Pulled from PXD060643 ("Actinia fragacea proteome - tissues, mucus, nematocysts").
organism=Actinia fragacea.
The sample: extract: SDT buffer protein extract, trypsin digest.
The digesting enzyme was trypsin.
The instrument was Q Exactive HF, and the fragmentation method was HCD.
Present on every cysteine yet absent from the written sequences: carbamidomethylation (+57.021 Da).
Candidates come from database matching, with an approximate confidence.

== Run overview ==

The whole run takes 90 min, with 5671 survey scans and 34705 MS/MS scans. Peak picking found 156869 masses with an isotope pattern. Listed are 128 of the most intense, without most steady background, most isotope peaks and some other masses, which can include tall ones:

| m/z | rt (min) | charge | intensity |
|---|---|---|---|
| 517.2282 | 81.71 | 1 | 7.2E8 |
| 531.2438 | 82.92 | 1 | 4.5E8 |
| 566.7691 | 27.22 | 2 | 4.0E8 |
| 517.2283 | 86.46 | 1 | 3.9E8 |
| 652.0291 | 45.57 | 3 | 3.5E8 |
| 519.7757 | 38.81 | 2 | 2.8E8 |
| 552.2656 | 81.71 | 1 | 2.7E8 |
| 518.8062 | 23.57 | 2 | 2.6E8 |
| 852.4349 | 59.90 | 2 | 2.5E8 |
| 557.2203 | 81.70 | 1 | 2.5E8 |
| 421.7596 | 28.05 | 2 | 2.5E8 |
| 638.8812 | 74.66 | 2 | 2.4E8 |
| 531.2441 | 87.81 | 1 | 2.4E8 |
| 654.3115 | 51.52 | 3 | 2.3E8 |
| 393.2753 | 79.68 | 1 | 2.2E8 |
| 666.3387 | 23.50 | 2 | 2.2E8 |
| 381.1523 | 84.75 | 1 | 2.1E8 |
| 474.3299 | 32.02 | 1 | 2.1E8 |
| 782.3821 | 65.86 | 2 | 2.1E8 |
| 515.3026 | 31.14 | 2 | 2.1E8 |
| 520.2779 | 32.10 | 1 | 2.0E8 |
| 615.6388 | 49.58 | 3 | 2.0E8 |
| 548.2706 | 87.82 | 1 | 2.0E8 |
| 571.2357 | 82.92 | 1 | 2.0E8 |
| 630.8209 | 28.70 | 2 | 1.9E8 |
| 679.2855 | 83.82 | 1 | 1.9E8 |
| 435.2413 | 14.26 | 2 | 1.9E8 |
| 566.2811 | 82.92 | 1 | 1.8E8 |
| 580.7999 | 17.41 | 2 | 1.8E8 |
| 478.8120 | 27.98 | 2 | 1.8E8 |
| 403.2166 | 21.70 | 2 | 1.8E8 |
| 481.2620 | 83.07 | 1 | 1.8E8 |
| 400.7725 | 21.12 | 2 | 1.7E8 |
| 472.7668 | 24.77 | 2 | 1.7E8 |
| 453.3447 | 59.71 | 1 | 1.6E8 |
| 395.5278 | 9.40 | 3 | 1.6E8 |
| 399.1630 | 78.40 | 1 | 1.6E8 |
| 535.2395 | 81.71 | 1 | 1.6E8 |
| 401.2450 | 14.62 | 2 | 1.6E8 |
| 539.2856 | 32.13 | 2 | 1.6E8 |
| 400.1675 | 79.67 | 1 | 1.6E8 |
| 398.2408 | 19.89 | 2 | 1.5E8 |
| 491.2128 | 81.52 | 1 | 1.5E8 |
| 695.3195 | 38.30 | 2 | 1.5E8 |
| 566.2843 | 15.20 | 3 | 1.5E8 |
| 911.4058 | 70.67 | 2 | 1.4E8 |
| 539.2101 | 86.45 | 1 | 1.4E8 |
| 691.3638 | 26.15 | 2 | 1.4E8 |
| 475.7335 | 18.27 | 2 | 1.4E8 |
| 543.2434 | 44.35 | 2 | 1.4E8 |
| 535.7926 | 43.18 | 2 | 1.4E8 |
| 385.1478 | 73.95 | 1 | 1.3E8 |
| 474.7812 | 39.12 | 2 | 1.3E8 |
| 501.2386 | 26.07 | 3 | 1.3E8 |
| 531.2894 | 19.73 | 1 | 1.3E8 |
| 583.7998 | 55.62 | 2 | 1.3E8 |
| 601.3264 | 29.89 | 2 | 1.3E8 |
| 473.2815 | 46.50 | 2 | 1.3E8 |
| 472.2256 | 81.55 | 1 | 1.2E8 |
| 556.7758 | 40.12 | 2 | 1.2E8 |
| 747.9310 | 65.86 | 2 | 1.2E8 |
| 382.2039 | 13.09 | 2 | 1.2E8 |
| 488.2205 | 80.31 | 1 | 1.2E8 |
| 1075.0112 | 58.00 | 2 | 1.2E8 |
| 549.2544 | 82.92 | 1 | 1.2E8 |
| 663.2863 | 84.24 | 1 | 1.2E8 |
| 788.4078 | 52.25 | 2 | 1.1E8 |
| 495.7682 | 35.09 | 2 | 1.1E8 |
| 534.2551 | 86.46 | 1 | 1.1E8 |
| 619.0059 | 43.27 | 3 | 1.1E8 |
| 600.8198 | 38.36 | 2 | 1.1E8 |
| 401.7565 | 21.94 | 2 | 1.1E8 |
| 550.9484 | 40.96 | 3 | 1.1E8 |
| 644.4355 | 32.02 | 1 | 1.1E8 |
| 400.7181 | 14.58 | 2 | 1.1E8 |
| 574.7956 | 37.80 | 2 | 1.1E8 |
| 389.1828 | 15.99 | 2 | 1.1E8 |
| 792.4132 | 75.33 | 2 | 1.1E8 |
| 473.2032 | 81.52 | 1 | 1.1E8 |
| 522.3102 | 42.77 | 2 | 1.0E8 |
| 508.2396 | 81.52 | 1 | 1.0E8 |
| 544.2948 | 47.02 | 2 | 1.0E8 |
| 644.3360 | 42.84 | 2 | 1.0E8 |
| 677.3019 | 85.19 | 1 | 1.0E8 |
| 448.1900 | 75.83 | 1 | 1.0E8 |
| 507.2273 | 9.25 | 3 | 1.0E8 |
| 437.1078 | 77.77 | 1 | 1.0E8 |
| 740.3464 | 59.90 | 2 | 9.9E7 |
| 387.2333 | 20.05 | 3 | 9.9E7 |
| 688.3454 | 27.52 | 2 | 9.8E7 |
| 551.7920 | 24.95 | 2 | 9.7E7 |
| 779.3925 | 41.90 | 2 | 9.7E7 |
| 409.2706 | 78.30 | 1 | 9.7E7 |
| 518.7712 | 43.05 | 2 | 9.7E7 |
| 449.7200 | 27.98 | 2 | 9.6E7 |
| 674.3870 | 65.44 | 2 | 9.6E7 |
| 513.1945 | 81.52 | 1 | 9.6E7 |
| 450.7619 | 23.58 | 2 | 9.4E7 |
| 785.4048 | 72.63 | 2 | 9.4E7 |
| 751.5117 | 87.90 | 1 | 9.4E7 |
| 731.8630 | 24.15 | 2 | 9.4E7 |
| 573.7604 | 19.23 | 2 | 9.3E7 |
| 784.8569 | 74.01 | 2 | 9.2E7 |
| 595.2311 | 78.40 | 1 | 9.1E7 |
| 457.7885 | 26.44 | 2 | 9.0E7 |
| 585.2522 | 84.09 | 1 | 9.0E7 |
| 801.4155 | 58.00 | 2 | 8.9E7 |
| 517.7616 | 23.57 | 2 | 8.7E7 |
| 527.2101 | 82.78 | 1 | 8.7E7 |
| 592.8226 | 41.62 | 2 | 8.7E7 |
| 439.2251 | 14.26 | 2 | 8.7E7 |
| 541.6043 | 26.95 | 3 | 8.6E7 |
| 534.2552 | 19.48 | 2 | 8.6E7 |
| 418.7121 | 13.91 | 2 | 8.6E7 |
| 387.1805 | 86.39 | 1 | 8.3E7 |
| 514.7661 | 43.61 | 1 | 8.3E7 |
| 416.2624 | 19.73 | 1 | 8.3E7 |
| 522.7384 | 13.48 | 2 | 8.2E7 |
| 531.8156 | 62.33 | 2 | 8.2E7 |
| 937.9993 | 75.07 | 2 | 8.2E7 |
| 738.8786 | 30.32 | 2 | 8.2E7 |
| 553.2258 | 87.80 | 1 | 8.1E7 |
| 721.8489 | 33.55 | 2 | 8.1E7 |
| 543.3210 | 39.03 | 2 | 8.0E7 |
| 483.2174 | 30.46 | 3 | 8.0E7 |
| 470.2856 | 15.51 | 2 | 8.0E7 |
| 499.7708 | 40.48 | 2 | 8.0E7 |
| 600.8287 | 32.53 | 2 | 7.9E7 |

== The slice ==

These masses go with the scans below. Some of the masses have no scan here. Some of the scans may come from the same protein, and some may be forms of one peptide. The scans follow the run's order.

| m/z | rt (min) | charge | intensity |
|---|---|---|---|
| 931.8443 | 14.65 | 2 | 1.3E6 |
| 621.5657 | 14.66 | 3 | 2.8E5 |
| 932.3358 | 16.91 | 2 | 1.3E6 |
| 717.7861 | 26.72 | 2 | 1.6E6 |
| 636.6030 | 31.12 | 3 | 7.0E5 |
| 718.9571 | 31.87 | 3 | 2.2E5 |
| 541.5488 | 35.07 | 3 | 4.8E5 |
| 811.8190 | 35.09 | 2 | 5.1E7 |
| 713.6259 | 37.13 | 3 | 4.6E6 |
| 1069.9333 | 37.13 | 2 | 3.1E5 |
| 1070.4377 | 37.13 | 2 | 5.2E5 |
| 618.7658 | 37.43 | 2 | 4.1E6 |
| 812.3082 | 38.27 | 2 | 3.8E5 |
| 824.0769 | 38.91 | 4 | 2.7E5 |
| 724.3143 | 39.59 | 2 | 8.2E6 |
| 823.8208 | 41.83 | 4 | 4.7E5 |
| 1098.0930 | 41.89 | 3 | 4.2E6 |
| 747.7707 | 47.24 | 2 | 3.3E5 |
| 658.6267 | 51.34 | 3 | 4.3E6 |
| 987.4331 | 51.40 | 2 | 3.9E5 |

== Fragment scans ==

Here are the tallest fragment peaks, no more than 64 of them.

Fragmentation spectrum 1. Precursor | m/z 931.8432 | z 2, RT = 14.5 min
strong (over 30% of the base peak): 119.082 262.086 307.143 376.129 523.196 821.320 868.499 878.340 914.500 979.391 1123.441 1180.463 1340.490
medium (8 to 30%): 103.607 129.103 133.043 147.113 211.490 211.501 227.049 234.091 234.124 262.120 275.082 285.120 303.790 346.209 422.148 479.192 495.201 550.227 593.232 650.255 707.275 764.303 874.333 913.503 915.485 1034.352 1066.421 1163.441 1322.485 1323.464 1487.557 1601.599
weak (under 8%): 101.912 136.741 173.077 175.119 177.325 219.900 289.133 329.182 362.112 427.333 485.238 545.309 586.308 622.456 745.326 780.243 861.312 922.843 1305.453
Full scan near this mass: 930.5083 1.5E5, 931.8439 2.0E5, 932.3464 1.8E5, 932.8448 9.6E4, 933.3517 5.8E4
Putative peptide: TCNFCGGSTGGGGGNGDCK
Estimated confidence: 90%
Source protein: Metalloendopeptidase (LOC116290089, A0A6P8HBG8, Actinia tenebrosa)
Fragment assignments:
- y1-H2O, 129.103
- imm C(cam), 133.043
- y1, 147.113
- a2, 234.091
- internal-NF-CO, 234.124
- b2, 262.086
- internal-NF, 262.120
- internal-CN, 275.082
- y2-H2O, 289.133
- y2, 307.143
- internal-CGGS, 362.112
- b3, 376.129
- internal-CNF, 422.148
- y4, 479.192
- a4, 495.201
- b4, 523.196
- y5, 593.232
- y6, 650.255
- y7, 707.275
- y8, 764.303
- b7-NH3, 780.243
- y9, 821.320
- y10-NH3, 861.312
- y10, 878.340
- parent-H2O(2+), 922.843
- y11, 979.391
- y12, 1066.421
- y13, 1123.441
- y14-NH3, 1163.441
- y14, 1180.463
- y15-H2O, 1322.485
- y15-NH3, 1323.464
- y15, 1340.490
- y16, 1487.557
- y17, 1601.599

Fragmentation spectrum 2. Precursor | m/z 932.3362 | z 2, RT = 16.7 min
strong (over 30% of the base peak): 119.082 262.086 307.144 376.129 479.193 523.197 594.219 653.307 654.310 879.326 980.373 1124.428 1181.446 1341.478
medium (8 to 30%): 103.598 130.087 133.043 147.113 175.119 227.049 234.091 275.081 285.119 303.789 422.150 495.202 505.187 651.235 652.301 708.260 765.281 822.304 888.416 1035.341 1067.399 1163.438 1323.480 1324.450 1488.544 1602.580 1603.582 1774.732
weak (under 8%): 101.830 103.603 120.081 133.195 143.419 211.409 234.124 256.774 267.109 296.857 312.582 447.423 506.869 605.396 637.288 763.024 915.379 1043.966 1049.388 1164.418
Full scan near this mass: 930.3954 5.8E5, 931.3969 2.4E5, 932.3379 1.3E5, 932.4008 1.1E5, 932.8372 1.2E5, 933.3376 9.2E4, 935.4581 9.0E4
Compared with scan 1, the neutral mass is about 0.99 Da heavier. Shared peaks include scan 1's b2, b3, b4, y1, y2 and y4. Shifted by that mass: that scan's y5 to 594.219, y6 to 651.235, y7 to 708.260, y8 to 765.281, y9 to 822.304.
Putative peptide: TCNFCGGSTGGGGGN[+0.9840]GDCK
Estimated confidence: 98%
Source protein: Metalloendopeptidase (LOC116290089, A0A6P8HBG8, Actinia tenebrosa)
Fragment assignments:
- imm F, 120.081
- y1-NH3, 130.087
- imm C(cam), 133.043
- y1, 147.113
- a2, 234.091
- b2, 262.086
- internal-CN, 275.081
- y2, 307.144
- b3, 376.129
- internal-CNF, 422.150
- y4, 479.193
- a4, 495.202
- b4-H2O, 505.187
- b4, 523.197
- y5, 594.219
- y6, 651.235
- y7, 708.260
- y8, 765.281
- y9, 822.304
- y10, 879.326
- y11, 980.373
- y12-H2O, 1049.388
- y12, 1067.399
- y13, 1124.428
- y14-H2O, 1163.438
- y14-NH3, 1164.418
- y14, 1181.446
- y15-H2O, 1323.480
- y15-NH3, 1324.450
- y15, 1341.478
- y16, 1488.544
- y17, 1602.580
- y17 M+1, 1603.582

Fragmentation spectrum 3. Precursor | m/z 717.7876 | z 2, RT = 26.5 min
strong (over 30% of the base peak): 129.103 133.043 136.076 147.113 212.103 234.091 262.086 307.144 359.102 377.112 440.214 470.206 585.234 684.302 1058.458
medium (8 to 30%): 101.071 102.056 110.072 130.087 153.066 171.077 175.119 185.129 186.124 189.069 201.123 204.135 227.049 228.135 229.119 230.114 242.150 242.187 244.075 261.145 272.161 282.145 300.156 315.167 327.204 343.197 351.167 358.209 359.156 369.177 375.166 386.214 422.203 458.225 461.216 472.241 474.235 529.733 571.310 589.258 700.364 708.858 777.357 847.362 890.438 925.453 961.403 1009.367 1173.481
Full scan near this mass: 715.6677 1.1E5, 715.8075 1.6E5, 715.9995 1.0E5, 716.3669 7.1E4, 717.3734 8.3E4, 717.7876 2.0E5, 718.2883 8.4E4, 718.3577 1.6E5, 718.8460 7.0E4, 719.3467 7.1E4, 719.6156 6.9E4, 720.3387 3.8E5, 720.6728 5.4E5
Putative peptide: CTDPNYVDYCK
Estimated confidence: 99%
Source protein: Metalloendopeptidase (LOC116290089, A0A6P8HBG8, Actinia tenebrosa)
Fragment assignments:
- y1-H2O, 129.103
- y1-NH3, 130.087
- a1, 133.043
- imm Y, 136.076
- y1, 147.113
- internal-PN, 212.103
- a2, 234.091
- b2-H2O, 244.075
- b2, 262.086
- y2, 307.144
- b3-H2O, 359.102
- internal-PNY, 375.166
- b3, 377.112
- y3, 470.206
- internal-PNYV, 474.235
- y8(2+), 529.733
- y4, 585.234
- internal-PNYVD, 589.258
- y5, 684.302
- y6, 847.362
- y7, 961.403
- y8, 1058.458
- y9, 1173.481

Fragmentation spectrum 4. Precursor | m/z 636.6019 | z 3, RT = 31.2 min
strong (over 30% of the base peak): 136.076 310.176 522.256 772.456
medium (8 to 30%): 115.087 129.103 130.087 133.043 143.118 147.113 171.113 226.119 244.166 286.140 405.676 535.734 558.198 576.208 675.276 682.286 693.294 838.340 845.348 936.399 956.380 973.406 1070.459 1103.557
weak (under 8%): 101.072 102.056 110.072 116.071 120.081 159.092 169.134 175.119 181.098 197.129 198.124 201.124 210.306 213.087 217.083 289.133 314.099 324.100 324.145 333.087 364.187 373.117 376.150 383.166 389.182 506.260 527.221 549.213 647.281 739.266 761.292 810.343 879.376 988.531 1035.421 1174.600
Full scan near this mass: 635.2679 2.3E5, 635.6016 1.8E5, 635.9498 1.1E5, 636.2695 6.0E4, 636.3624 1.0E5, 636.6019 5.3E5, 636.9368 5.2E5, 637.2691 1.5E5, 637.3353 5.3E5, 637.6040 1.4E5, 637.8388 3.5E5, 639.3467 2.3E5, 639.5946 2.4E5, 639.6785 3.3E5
Putative peptide: GDCKDVYPQYCPDYK
Estimated confidence: 99%
Source protein: Metalloendopeptidase (LOC116290089, A0A6P8HBG8, Actinia tenebrosa)
Fragment assignments:
- imm Q, 101.072
- y1-H2O, 129.103
- y1-NH3, 130.087
- imm C(cam), 133.043
- imm Y, 136.076
- y1, 147.113
- internal-PQ-CO, 198.124
- internal-PD, 213.087
- internal-PQ, 226.119
- internal-CK, 289.133
- y2, 310.176
- internal-YC, 324.100
- b3, 333.087
- internal-CPD, 373.117
- internal-PDY, 376.150
- internal-YPQ, 389.182
- internal-KDVY, 506.260
- y4, 522.256
- y8-NH3(2+), 527.221
- y8(2+), 535.734
- internal-PQYC, 549.213
- b5-H2O, 558.198
- b5, 576.208
- a6, 647.281
- b6, 675.276
- y5, 682.286
- internal-PQYCPD, 761.292
- a7, 810.343
- b7, 838.340
- y6, 845.348
- y7-NH3, 956.380
- y7, 973.406
- y8, 1070.459

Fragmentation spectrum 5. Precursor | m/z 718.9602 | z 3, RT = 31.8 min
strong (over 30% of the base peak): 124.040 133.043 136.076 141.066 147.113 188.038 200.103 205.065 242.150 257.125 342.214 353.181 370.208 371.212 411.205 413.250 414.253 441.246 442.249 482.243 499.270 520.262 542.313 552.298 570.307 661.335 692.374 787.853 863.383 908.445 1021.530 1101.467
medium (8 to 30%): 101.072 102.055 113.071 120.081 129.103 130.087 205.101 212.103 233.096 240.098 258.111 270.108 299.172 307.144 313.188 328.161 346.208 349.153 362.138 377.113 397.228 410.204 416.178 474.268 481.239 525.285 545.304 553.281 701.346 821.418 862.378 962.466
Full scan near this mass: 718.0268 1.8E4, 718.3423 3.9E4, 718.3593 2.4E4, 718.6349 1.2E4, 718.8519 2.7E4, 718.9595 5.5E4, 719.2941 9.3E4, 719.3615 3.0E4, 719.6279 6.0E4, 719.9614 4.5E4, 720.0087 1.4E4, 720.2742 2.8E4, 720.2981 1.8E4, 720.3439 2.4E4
Putative peptide: GM[+15.9949]CTDPNYVDYCKEVCK
Estimated confidence: 90%
Source protein: Metalloendopeptidase (LOC116290089, A0A6P8HBG8, Actinia tenebrosa)
Fragment assignments:
- imm E, 102.055
- y1-H2O, 129.103
- y1-NH3, 130.087
- imm C(cam), 133.043
- imm Y, 136.076
- b2-CH4SO, 141.066
- y1, 147.113
- b2, 205.065
- y2, 307.144
- y12(2+), 787.853
- y8, 1101.467

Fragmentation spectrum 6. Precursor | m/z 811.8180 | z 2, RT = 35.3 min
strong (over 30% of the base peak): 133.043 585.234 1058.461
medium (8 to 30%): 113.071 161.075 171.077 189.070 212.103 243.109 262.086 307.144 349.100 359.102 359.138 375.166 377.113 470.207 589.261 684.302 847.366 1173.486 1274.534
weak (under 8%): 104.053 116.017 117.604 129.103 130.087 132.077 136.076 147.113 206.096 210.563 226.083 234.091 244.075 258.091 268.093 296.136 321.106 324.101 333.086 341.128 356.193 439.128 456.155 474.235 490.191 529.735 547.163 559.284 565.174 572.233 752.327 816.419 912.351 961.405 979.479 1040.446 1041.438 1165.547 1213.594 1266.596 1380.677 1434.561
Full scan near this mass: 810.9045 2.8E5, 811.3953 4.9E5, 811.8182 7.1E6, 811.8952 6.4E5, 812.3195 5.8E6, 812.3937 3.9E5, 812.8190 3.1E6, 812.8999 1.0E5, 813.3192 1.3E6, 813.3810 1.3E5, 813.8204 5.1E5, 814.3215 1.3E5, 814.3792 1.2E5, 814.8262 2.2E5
Relative to scan 3, the neutral mass is about 188.06 Da heavier. Shared peaks include that scan's y3, y4, y5, y6, y7, y8, y8(2+) and y9. Moved by the same mass: that scan's b3 to 565.174 (b5 here).
Putative peptide: GMCTDPNYVDYCK
Estimated confidence: 99%
Source protein: Metalloendopeptidase (LOC116290089, A0A6P8HBG8, Actinia tenebrosa)
Fragment assignments:
- imm M, 104.053
- y1-H2O, 129.103
- y1-NH3, 130.087
- imm C(cam), 133.043
- imm Y, 136.076
- y1, 147.113
- a2, 161.075
- b2, 189.070
- internal-PN, 212.103
- internal-CT-CO, 234.091
- internal-CT-H2O, 244.075
- internal-CT, 262.086
- y2, 307.144
- a3, 321.106
- internal-YC, 324.101
- b3, 349.100
- internal-CTD-H2O, 359.102
- internal-PNY, 375.166
- internal-CTD, 377.113
- internal-DYC, 439.128
- y3, 470.207
- internal-PNYV, 474.235
- internal-DPNY, 490.191
- y8(2+), 529.735
- b5-H2O, 547.163
- b5, 565.174
- y4, 585.234
- internal-PNYVD, 589.261
- y5, 684.302
- internal-PNYVDY, 752.327
- y6, 847.366
- y7, 961.405
- y8-H2O, 1040.446
- y8-NH3, 1041.438
- y8, 1058.461
- y9, 1173.486
- y10, 1274.534
- y11, 1434.561

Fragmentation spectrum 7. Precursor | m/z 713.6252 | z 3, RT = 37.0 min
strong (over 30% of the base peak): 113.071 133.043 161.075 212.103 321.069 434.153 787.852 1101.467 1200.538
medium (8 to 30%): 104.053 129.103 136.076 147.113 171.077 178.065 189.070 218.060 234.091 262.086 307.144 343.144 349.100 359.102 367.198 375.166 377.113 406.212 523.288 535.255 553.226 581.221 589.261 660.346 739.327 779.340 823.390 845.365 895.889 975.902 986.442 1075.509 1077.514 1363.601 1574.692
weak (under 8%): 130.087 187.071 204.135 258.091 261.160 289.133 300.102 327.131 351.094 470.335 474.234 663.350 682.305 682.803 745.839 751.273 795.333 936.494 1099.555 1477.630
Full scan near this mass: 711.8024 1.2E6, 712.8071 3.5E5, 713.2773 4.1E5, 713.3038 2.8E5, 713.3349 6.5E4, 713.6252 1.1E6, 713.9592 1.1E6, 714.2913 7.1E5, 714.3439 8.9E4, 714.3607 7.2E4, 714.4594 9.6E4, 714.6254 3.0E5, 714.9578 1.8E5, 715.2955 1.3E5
Compared with scan 5, the neutral mass is about 16.01 Da lighter. Shared peaks include scan 5's y1, y2, y8 and y12(2+).
Putative peptide: GMCTDPNYVDYCKEVCK
Estimated confidence: 99%
Source protein: Metalloendopeptidase (LOC116290089, A0A6P8HBG8, Actinia tenebrosa)
Fragment assignments:
- imm M, 104.053
- y1-H2O, 129.103
- y1-NH3, 130.087
- imm C(cam), 133.043
- imm Y, 136.076
- y1, 147.113
- a2, 161.075
- b2, 189.070
- internal-PN, 212.103
- internal-CT-CO, 234.091
- internal-CT, 262.086
- y2-H2O, 289.133
- y2, 307.144
- internal-DPN, 327.131
- b3, 349.100
- internal-CTD-H2O, 359.102
- internal-PNY, 375.166
- internal-CTD, 377.113
- y3, 406.212
- internal-PNYV, 474.234
- y4, 535.255
- internal-PNYVD, 589.261
- y5, 663.350
- y10(2+), 682.305
- y10(2+) M+1, 682.803
- y11(2+), 739.327
- y12-NH3(2+), 779.340
- y12(2+), 787.852
- y13(2+), 845.365
- y14(2+), 895.889
- y15(2+), 975.902
- y7, 986.442
- y8, 1101.467
- y9, 1200.538
- y10, 1363.601
- y12, 1574.692

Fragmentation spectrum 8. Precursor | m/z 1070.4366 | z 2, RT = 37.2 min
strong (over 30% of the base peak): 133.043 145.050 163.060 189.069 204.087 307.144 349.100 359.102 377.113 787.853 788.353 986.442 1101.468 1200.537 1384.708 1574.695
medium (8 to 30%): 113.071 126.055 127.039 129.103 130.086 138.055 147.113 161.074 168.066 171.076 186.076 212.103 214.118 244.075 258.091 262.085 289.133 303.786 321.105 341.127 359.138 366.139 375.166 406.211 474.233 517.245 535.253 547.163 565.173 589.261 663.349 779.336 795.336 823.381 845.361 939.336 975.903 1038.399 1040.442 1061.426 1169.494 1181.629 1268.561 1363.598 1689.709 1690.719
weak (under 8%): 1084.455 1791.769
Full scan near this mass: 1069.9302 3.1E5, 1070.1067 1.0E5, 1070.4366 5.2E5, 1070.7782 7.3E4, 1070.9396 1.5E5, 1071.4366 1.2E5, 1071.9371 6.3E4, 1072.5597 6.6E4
Putative peptide: GMCTDPNYVDYCKEVCK selected as M+1
Estimated confidence: 99%
Source protein: Metalloendopeptidase (LOC116290089, A0A6P8HBG8, Actinia tenebrosa)
Fragment assignments:
- y1-H2O, 129.103
- y1-NH3, 130.086
- imm C(cam), 133.043
- y1, 147.113
- a2, 161.074
- b2, 189.069
- internal-PN, 212.103
- internal-CT-H2O, 244.075
- internal-CT, 262.085
- y2-H2O, 289.133
- y2, 307.144
- a3, 321.105
- b3, 349.100
- internal-CTD-H2O, 359.102
- internal-PNY, 375.166
- internal-CTD, 377.113
- y3, 406.211
- internal-PNYV, 474.233
- y4-H2O, 517.245
- y4, 535.253
- b5-H2O, 547.163
- b5, 565.173
- internal-PNYVD, 589.261
- y5, 663.349
- y12-NH3(2+), 779.336
- y12(2+), 787.853
- y12(2+) M+1, 788.353
- y6, 823.381
- y13(2+), 845.361
- b8, 939.336
- y15(2+), 975.903
- y7, 986.442
- b9, 1038.399
- parent-NH3(2+), 1061.426
- y8, 1101.468
- y9, 1200.537
- y10, 1363.598
- y12, 1574.695
- y13, 1689.709
- y13 M+1, 1690.719

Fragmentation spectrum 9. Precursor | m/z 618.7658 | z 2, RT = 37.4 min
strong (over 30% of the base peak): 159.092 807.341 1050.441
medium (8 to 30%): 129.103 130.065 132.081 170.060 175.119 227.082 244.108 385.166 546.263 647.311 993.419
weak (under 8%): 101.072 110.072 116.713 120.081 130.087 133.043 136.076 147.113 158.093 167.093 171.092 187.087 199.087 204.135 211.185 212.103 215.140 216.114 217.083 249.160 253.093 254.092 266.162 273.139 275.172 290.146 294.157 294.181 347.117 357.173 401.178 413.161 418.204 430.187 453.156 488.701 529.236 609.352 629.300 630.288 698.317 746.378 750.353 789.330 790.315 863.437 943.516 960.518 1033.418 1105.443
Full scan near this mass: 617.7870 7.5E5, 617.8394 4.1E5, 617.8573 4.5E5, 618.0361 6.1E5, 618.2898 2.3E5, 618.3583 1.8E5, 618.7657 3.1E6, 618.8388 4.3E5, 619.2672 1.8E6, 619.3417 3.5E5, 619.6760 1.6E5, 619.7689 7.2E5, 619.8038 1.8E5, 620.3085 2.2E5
Putative peptide: WGWCTQQDR
Estimated confidence: 99%
Source protein: Metalloendopeptidase (LOC116290089, A0A6P8HBG8, Actinia tenebrosa)
Fragment assignments:
- imm Q, 101.072
- imm C(cam), 133.043
- y1-NH3, 158.093
- imm W, 159.092
- y1, 175.119
- a2, 216.114
- b2, 244.108
- y2, 290.146
- internal-WC, 347.117
- y3-NH3, 401.178
- y3, 418.204
- b3, 430.187
- y7-NH3(2+), 488.701
- y4-NH3, 529.236
- y4, 546.263
- y5-H2O, 629.300
- y5-NH3, 630.288
- y5, 647.311
- y6-H2O, 789.330
- y6-NH3, 790.315
- y6, 807.341
- y7, 993.419
- y8-NH3, 1033.418
- y8, 1050.441

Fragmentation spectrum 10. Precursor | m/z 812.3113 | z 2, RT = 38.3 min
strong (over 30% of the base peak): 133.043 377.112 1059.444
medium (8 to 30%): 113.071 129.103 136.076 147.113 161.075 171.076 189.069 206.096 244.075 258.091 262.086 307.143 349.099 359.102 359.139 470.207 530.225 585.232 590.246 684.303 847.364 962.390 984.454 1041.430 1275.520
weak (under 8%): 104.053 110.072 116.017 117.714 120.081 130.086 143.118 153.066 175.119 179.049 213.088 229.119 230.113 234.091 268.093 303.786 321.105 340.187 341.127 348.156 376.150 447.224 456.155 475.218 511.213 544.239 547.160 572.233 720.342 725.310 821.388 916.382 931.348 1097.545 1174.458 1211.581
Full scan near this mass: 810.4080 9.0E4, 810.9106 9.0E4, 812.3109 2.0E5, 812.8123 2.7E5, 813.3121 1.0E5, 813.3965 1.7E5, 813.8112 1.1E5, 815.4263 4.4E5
Compared with scan 6, the neutral mass is about 0.99 Da heavier. Shared peaks include that scan's b2, b3, y1, y2, y3, y4, y5 and y6. Moved by the same mass, divided by the ion's charge: scan 6's y7 to 962.390, y8 to 1059.444, y8(2+) to 530.225, y9 to 1174.458, y10 to 1275.520.
Putative peptide: GMCTDPN[+0.9840]YVDYCK
Estimated confidence: 99%
Source protein: Metalloendopeptidase (LOC116290089, A0A6P8HBG8, Actinia tenebrosa)
Fragment assignments:
- imm M, 104.053
- y1-H2O, 129.103
- y1-NH3, 130.086
- imm C(cam), 133.043
- imm Y, 136.076
- y1, 147.113
- a2, 161.075
- b2, 189.069
- internal-DP, 213.088
- internal-CT-CO, 234.091
- internal-CT-H2O, 244.075
- internal-CT, 262.086
- y2, 307.143
- a3, 321.105
- b3, 349.099
- internal-CTD-H2O, 359.102
- internal-PN[+0.9840]Y, 376.150
- internal-CTD, 377.112
- y3, 470.207
- internal-PN[+0.9840]YV, 475.218
- y8(2+), 530.225
- b5-H2O, 547.160
- y4, 585.232
- internal-PN[+0.9840]YVD, 590.246
- y5, 684.303
- y6, 847.364
- y7, 962.390
- y8-H2O, 1041.430
- y8, 1059.444
- y9, 1174.458
- y10, 1275.520

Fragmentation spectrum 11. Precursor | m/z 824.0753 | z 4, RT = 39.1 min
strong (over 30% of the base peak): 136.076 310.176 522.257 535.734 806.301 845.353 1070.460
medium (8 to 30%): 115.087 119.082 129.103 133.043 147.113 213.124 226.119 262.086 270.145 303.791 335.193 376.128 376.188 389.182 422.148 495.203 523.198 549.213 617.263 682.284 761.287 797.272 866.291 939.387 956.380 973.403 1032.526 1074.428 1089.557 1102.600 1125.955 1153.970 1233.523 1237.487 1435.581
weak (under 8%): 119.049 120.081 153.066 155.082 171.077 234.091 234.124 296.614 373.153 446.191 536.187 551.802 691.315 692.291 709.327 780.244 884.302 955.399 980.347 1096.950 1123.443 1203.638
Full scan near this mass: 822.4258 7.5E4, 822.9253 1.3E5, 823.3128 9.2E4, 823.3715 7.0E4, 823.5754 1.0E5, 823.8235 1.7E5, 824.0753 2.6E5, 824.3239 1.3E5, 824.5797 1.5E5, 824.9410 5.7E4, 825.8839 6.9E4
Putative peptide: TCNFCGGSTGGGGGN[+0.9840]GDCKDVYPQYCPDYK selected as M+1
Estimated confidence: 75%
Other candidates: TCNFCGGSTGGGGGNGDCKDVYPQYCPDYK selected as M+2 [15%]
The 1 Da shift has two readings: isotope or deamidation.
Source protein: Metalloendopeptidase (LOC116290089, A0A6P8HBG8, Actinia tenebrosa)
Fragment assignments for the first candidate:
- imm F, 120.081
- y1-H2O, 129.103
- imm C(cam), 133.043
- imm Y, 136.076
- y1, 147.113
- internal-PQ, 226.119
- a2, 234.091
- b2, 262.086
- y2, 310.176
- b3, 376.128
- internal-YPQ, 389.182
- internal-CNF, 422.148
- a4, 495.203
- y4, 522.257
- b4, 523.198
- y8(2+), 535.734
- internal-PQYC, 549.213
- y9(2+), 617.263
- y5, 682.284
- internal-PQYCPD, 761.287
- b7-NH3, 780.244
- b7, 797.272
- y6, 845.353
- b8-H2O, 866.291
- b8, 884.302
- y7-H2O, 955.399
- y7-NH3, 956.380
- y7, 973.403
- y8, 1070.460
- y20(2+), 1125.955
- y9, 1233.523

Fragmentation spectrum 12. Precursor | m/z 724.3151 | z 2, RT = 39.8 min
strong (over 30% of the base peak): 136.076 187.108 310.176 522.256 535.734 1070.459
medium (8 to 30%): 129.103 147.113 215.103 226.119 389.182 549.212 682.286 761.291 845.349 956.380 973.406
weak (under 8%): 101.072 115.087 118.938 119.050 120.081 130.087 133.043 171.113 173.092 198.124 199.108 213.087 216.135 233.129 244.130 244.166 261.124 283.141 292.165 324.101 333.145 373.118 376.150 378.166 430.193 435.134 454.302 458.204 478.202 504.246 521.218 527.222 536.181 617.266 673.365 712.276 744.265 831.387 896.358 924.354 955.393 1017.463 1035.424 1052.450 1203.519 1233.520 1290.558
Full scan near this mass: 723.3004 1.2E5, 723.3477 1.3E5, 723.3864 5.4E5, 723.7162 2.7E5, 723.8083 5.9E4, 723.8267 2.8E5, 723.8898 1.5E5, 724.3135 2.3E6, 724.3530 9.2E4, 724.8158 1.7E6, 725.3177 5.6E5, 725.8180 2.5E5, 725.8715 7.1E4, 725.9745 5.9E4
Against scan 4, this peptide measures about 460.17 Da lighter. The peaks in common include scan 4's y1, y2, y4, y5, y6, y7, y8 and y8(2+). Moved by the same mass: scan 4's b6 to 215.103 (b2 here), b7 to 378.166 (b3 here).
Putative peptide: DVYPQYCPDYK
Estimated confidence: 99%
Source protein: Metalloendopeptidase (LOC116290089, A0A6P8HBG8, Actinia tenebrosa)
Fragment assignments:
- imm Q, 101.072
- y1-H2O, 129.103
- y1-NH3, 130.087
- imm C(cam), 133.043
- imm Y, 136.076
- y1, 147.113
- a2, 187.108
- internal-PQ-CO, 198.124
- internal-PD, 213.087
- b2, 215.103
- internal-PQ, 226.119
- internal-YP-CO, 233.129
- internal-YP, 261.124
- y2-H2O, 292.165
- y2, 310.176
- internal-YC, 324.101
- internal-CPD, 373.118
- internal-PDY, 376.150
- b3, 378.166
- internal-YPQ, 389.182
- y7-H2O(2+), 478.202
- y4-H2O, 504.246
- y4, 522.256
- y8-NH3(2+), 527.222
- y8(2+), 535.734
- internal-YCPD, 536.181
- internal-PQYC, 549.212
- y9(2+), 617.266
- y5, 682.286
- internal-PQYCPD, 761.291
- y6, 845.349
- y7-H2O, 955.393
- y7-NH3, 956.380
- y7, 973.406
- y8-H2O, 1052.450
- y8, 1070.459
- y9, 1233.520

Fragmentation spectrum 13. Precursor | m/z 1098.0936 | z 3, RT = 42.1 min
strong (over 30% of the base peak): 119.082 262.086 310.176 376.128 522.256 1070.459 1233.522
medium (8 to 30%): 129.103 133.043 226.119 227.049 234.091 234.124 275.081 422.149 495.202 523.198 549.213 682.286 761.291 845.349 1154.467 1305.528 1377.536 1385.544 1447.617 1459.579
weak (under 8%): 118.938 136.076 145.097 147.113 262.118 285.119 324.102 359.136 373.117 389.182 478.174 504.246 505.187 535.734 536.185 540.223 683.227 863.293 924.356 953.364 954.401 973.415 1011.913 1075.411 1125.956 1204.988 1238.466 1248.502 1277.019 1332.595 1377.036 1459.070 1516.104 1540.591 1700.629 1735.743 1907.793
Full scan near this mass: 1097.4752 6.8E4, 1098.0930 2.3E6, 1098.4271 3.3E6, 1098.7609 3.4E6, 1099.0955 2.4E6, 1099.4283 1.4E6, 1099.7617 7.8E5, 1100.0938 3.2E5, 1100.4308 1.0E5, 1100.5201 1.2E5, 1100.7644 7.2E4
Relative to scan 2, this peptide measures about 1428.60 Da heavier. Recurring here: scan 2's b2, b3, b4 and y1. Shifted by that mass: scan 2's y2 to 1735.743 (y13 here), y4 to 1907.793 (y15 here).
Putative peptide: TCNFCGGSTGGGGGN[+0.9840]GDCKDVYPQYCPDYK
Estimated confidence: 98%
Source protein: Metalloendopeptidase (LOC116290089, A0A6P8HBG8, Actinia tenebrosa)
Fragment assignments:
- y1-H2O, 129.103
- imm C(cam), 133.043
- imm Y, 136.076
- y1, 147.113
- internal-PQ, 226.119
- a2, 234.091
- internal-NF-CO, 234.124
- b2, 262.086
- internal-NF, 262.118
- internal-CN, 275.081
- y2, 310.176
- internal-YC, 324.102
- internal-CPD, 373.117
- b3, 376.128
- internal-YPQ, 389.182
- internal-CNF, 422.149
- a4, 495.202
- y4-H2O, 504.246
- b4-H2O, 505.187
- y4, 522.256
- b4, 523.198
- y8(2+), 535.734
- internal-PQYC, 549.213
- y5, 682.286
- b5, 683.227
- internal-PQYCPD, 761.291
- y6, 845.349
- y15(2+), 954.401
- y7, 973.415
- y16(2+), 1011.913
- y8, 1070.459
- y20(2+), 1125.956
- y21(2+), 1154.467
- y22(2+), 1204.988
- y9, 1233.522
- y23(2+), 1248.502
- y24(2+), 1277.019
- y25(2+), 1305.528
- y10, 1332.595
- y26(2+), 1385.544
- y11, 1447.617
- y27(2+), 1459.070
- y27(2+) M+1, 1459.579
- y28(2+), 1516.104
- y13, 1735.743
- y15, 1907.793

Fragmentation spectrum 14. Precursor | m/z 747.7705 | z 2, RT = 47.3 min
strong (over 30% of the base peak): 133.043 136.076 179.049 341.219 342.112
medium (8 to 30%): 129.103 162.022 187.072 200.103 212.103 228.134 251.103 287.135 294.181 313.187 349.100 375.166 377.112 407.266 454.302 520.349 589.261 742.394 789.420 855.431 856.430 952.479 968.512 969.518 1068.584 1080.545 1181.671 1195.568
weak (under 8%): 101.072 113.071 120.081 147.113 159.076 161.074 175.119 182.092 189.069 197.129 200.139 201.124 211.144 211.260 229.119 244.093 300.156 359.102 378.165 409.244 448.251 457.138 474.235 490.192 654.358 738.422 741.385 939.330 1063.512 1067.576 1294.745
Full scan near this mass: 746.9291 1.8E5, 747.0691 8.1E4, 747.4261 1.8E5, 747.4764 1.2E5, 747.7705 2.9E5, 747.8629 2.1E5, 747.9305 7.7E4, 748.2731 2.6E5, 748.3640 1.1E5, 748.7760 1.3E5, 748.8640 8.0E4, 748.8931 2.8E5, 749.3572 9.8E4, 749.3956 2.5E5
Relative to scan 6, this peptide measures about 128.10 Da lighter. Shared peaks include scan 6's b2 and b3. Shifted by that mass: that scan's y2 to 179.049 (y1 here), y3 to 342.112 (y2 here), y4 to 457.138 (y3 here).
Putative peptide: GMCTDPNYVDYC
Estimated confidence: 99%
Source protein: Metalloendopeptidase (LOC116290089, A0A6P8HBG8, Actinia tenebrosa)
Fragment assignments:
- imm C(cam), 133.043
- imm Y, 136.076
- a2, 161.074
- y1, 179.049
- b2, 189.069
- y2, 342.112
- b3, 349.100
- internal-CTD-H2O, 359.102
- internal-PNY, 375.166
- internal-CTD, 377.112
- internal-YVD, 378.165
- y3, 457.138
- internal-PNYV, 474.235
- internal-DPNY, 490.192
- internal-PNYVD, 589.261
- b8, 939.330

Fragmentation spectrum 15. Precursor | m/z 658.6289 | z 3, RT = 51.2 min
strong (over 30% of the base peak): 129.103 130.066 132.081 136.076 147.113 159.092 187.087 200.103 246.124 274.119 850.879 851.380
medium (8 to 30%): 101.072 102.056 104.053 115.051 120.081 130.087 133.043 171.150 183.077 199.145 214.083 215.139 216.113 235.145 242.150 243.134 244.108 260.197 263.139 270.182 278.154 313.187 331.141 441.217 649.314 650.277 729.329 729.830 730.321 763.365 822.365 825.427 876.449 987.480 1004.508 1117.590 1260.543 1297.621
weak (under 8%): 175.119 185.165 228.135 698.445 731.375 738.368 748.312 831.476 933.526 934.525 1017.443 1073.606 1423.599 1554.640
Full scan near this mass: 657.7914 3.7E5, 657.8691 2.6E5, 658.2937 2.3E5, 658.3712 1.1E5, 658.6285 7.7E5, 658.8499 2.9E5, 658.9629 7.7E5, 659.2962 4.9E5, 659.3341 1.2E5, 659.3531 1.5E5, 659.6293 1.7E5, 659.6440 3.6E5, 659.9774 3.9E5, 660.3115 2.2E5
Putative peptide: SWGWCTQQDRVD[+14.0157]YMK
Estimated confidence: 50%
Other candidates: SWGWCTQQDR[+14.0157]VDYMK [30%]
The peaks do not settle the modification site.
Source protein: Metalloendopeptidase (LOC116290089, A0A6P8HBG8, Actinia tenebrosa)
Fragment assignments for the first candidate:
- imm Q, 101.072
- imm M, 104.053
- y1-H2O, 129.103
- y1-NH3, 130.087
- imm C(cam), 133.043
- imm Y, 136.076
- y1, 147.113
- imm W, 159.092
- a2, 246.124
- b2, 274.119
- y2, 278.154
- b3, 331.141
- y3, 441.217
- y10(2+), 649.314
- y11(2+), 729.329
- y11(2+) M+1, 729.830
- y12(2+), 822.365
- y6, 825.427
- y13(2+), 850.879
- y13(2+) M+1, 851.380
- y10, 1297.621

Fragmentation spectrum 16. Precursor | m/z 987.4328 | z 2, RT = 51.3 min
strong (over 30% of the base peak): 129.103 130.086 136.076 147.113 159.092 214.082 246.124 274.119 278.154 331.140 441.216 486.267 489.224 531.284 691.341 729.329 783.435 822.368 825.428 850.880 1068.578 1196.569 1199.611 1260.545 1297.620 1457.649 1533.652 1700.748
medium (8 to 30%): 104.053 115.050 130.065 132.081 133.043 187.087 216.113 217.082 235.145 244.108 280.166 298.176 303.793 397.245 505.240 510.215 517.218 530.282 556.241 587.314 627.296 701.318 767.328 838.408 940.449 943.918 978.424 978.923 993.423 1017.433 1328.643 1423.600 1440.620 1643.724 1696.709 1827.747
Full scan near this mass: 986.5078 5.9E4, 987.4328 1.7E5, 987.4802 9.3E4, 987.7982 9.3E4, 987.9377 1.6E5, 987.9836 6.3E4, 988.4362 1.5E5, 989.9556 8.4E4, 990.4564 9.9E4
Putative peptide: no confident match

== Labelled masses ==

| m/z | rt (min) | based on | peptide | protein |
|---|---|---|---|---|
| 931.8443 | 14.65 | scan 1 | TCNFCGGSTGGGGGNGDCK | Metalloendopeptidase (A0A6P8HBG8) |
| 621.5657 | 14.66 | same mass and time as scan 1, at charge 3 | TCNFCGGSTGGGGGNGDCK | Metalloendopeptidase (A0A6P8HBG8) |
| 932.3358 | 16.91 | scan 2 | TCNFCGGSTGGGGGN[+0.9840]GDCK | Metalloendopeptidase (A0A6P8HBG8) |
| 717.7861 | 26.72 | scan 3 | CTDPNYVDYCK | Metalloendopeptidase (A0A6P8HBG8) |
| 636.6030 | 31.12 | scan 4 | GDCKDVYPQYCPDYK | Metalloendopeptidase (A0A6P8HBG8) |
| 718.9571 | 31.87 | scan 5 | GM[+15.9949]CTDPNYVDYCKEVCK | Metalloendopeptidase (A0A6P8HBG8) |
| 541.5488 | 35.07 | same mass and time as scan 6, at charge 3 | GMCTDPNYVDYCK | Metalloendopeptidase (A0A6P8HBG8) |
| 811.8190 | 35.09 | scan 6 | GMCTDPNYVDYCK | Metalloendopeptidase (A0A6P8HBG8) |
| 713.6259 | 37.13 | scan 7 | GMCTDPNYVDYCKEVCK | Metalloendopeptidase (A0A6P8HBG8) |
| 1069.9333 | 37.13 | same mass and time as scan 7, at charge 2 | GMCTDPNYVDYCKEVCK | Metalloendopeptidase (A0A6P8HBG8) |
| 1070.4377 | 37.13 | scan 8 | GMCTDPNYVDYCKEVCK selected as M+1 | Metalloendopeptidase (A0A6P8HBG8) |
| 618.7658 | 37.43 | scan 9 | WGWCTQQDR | Metalloendopeptidase (A0A6P8HBG8) |
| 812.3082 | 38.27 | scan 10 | GMCTDPN[+0.9840]YVDYCK | Metalloendopeptidase (A0A6P8HBG8) |
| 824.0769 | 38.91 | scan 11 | TCNFCGGSTGGGGGN[+0.9840]GDCKDVYPQYCPDYK selected as M+1 (uncertain) | Metalloendopeptidase (A0A6P8HBG8) |
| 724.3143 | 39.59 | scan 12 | DVYPQYCPDYK | Metalloendopeptidase (A0A6P8HBG8) |
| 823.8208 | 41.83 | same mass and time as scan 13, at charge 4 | TCNFCGGSTGGGGGN[+0.9840]GDCKDVYPQYCPDYK | Metalloendopeptidase (A0A6P8HBG8) |
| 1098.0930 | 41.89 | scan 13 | TCNFCGGSTGGGGGN[+0.9840]GDCKDVYPQYCPDYK | Metalloendopeptidase (A0A6P8HBG8) |
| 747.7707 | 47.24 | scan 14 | GMCTDPNYVDYC | Metalloendopeptidase (A0A6P8HBG8) |
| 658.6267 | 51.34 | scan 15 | SWGWCTQQDRVD[+14.0157]YMK (site uncertain) | Metalloendopeptidase (A0A6P8HBG8) |
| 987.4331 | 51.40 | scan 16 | no label | - |

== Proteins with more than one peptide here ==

- Scans 1, 2, 3, 4, 5, 6, 7, 8, 9, 10, 11, 12, 13, 14 and 15: 10 peptides of Metalloendopeptidase (LOC116290089, A0A6P8HBG8, Actinia tenebrosa). These scans cover residues 528-542, 548-577 and 580-596 of its 602 residues.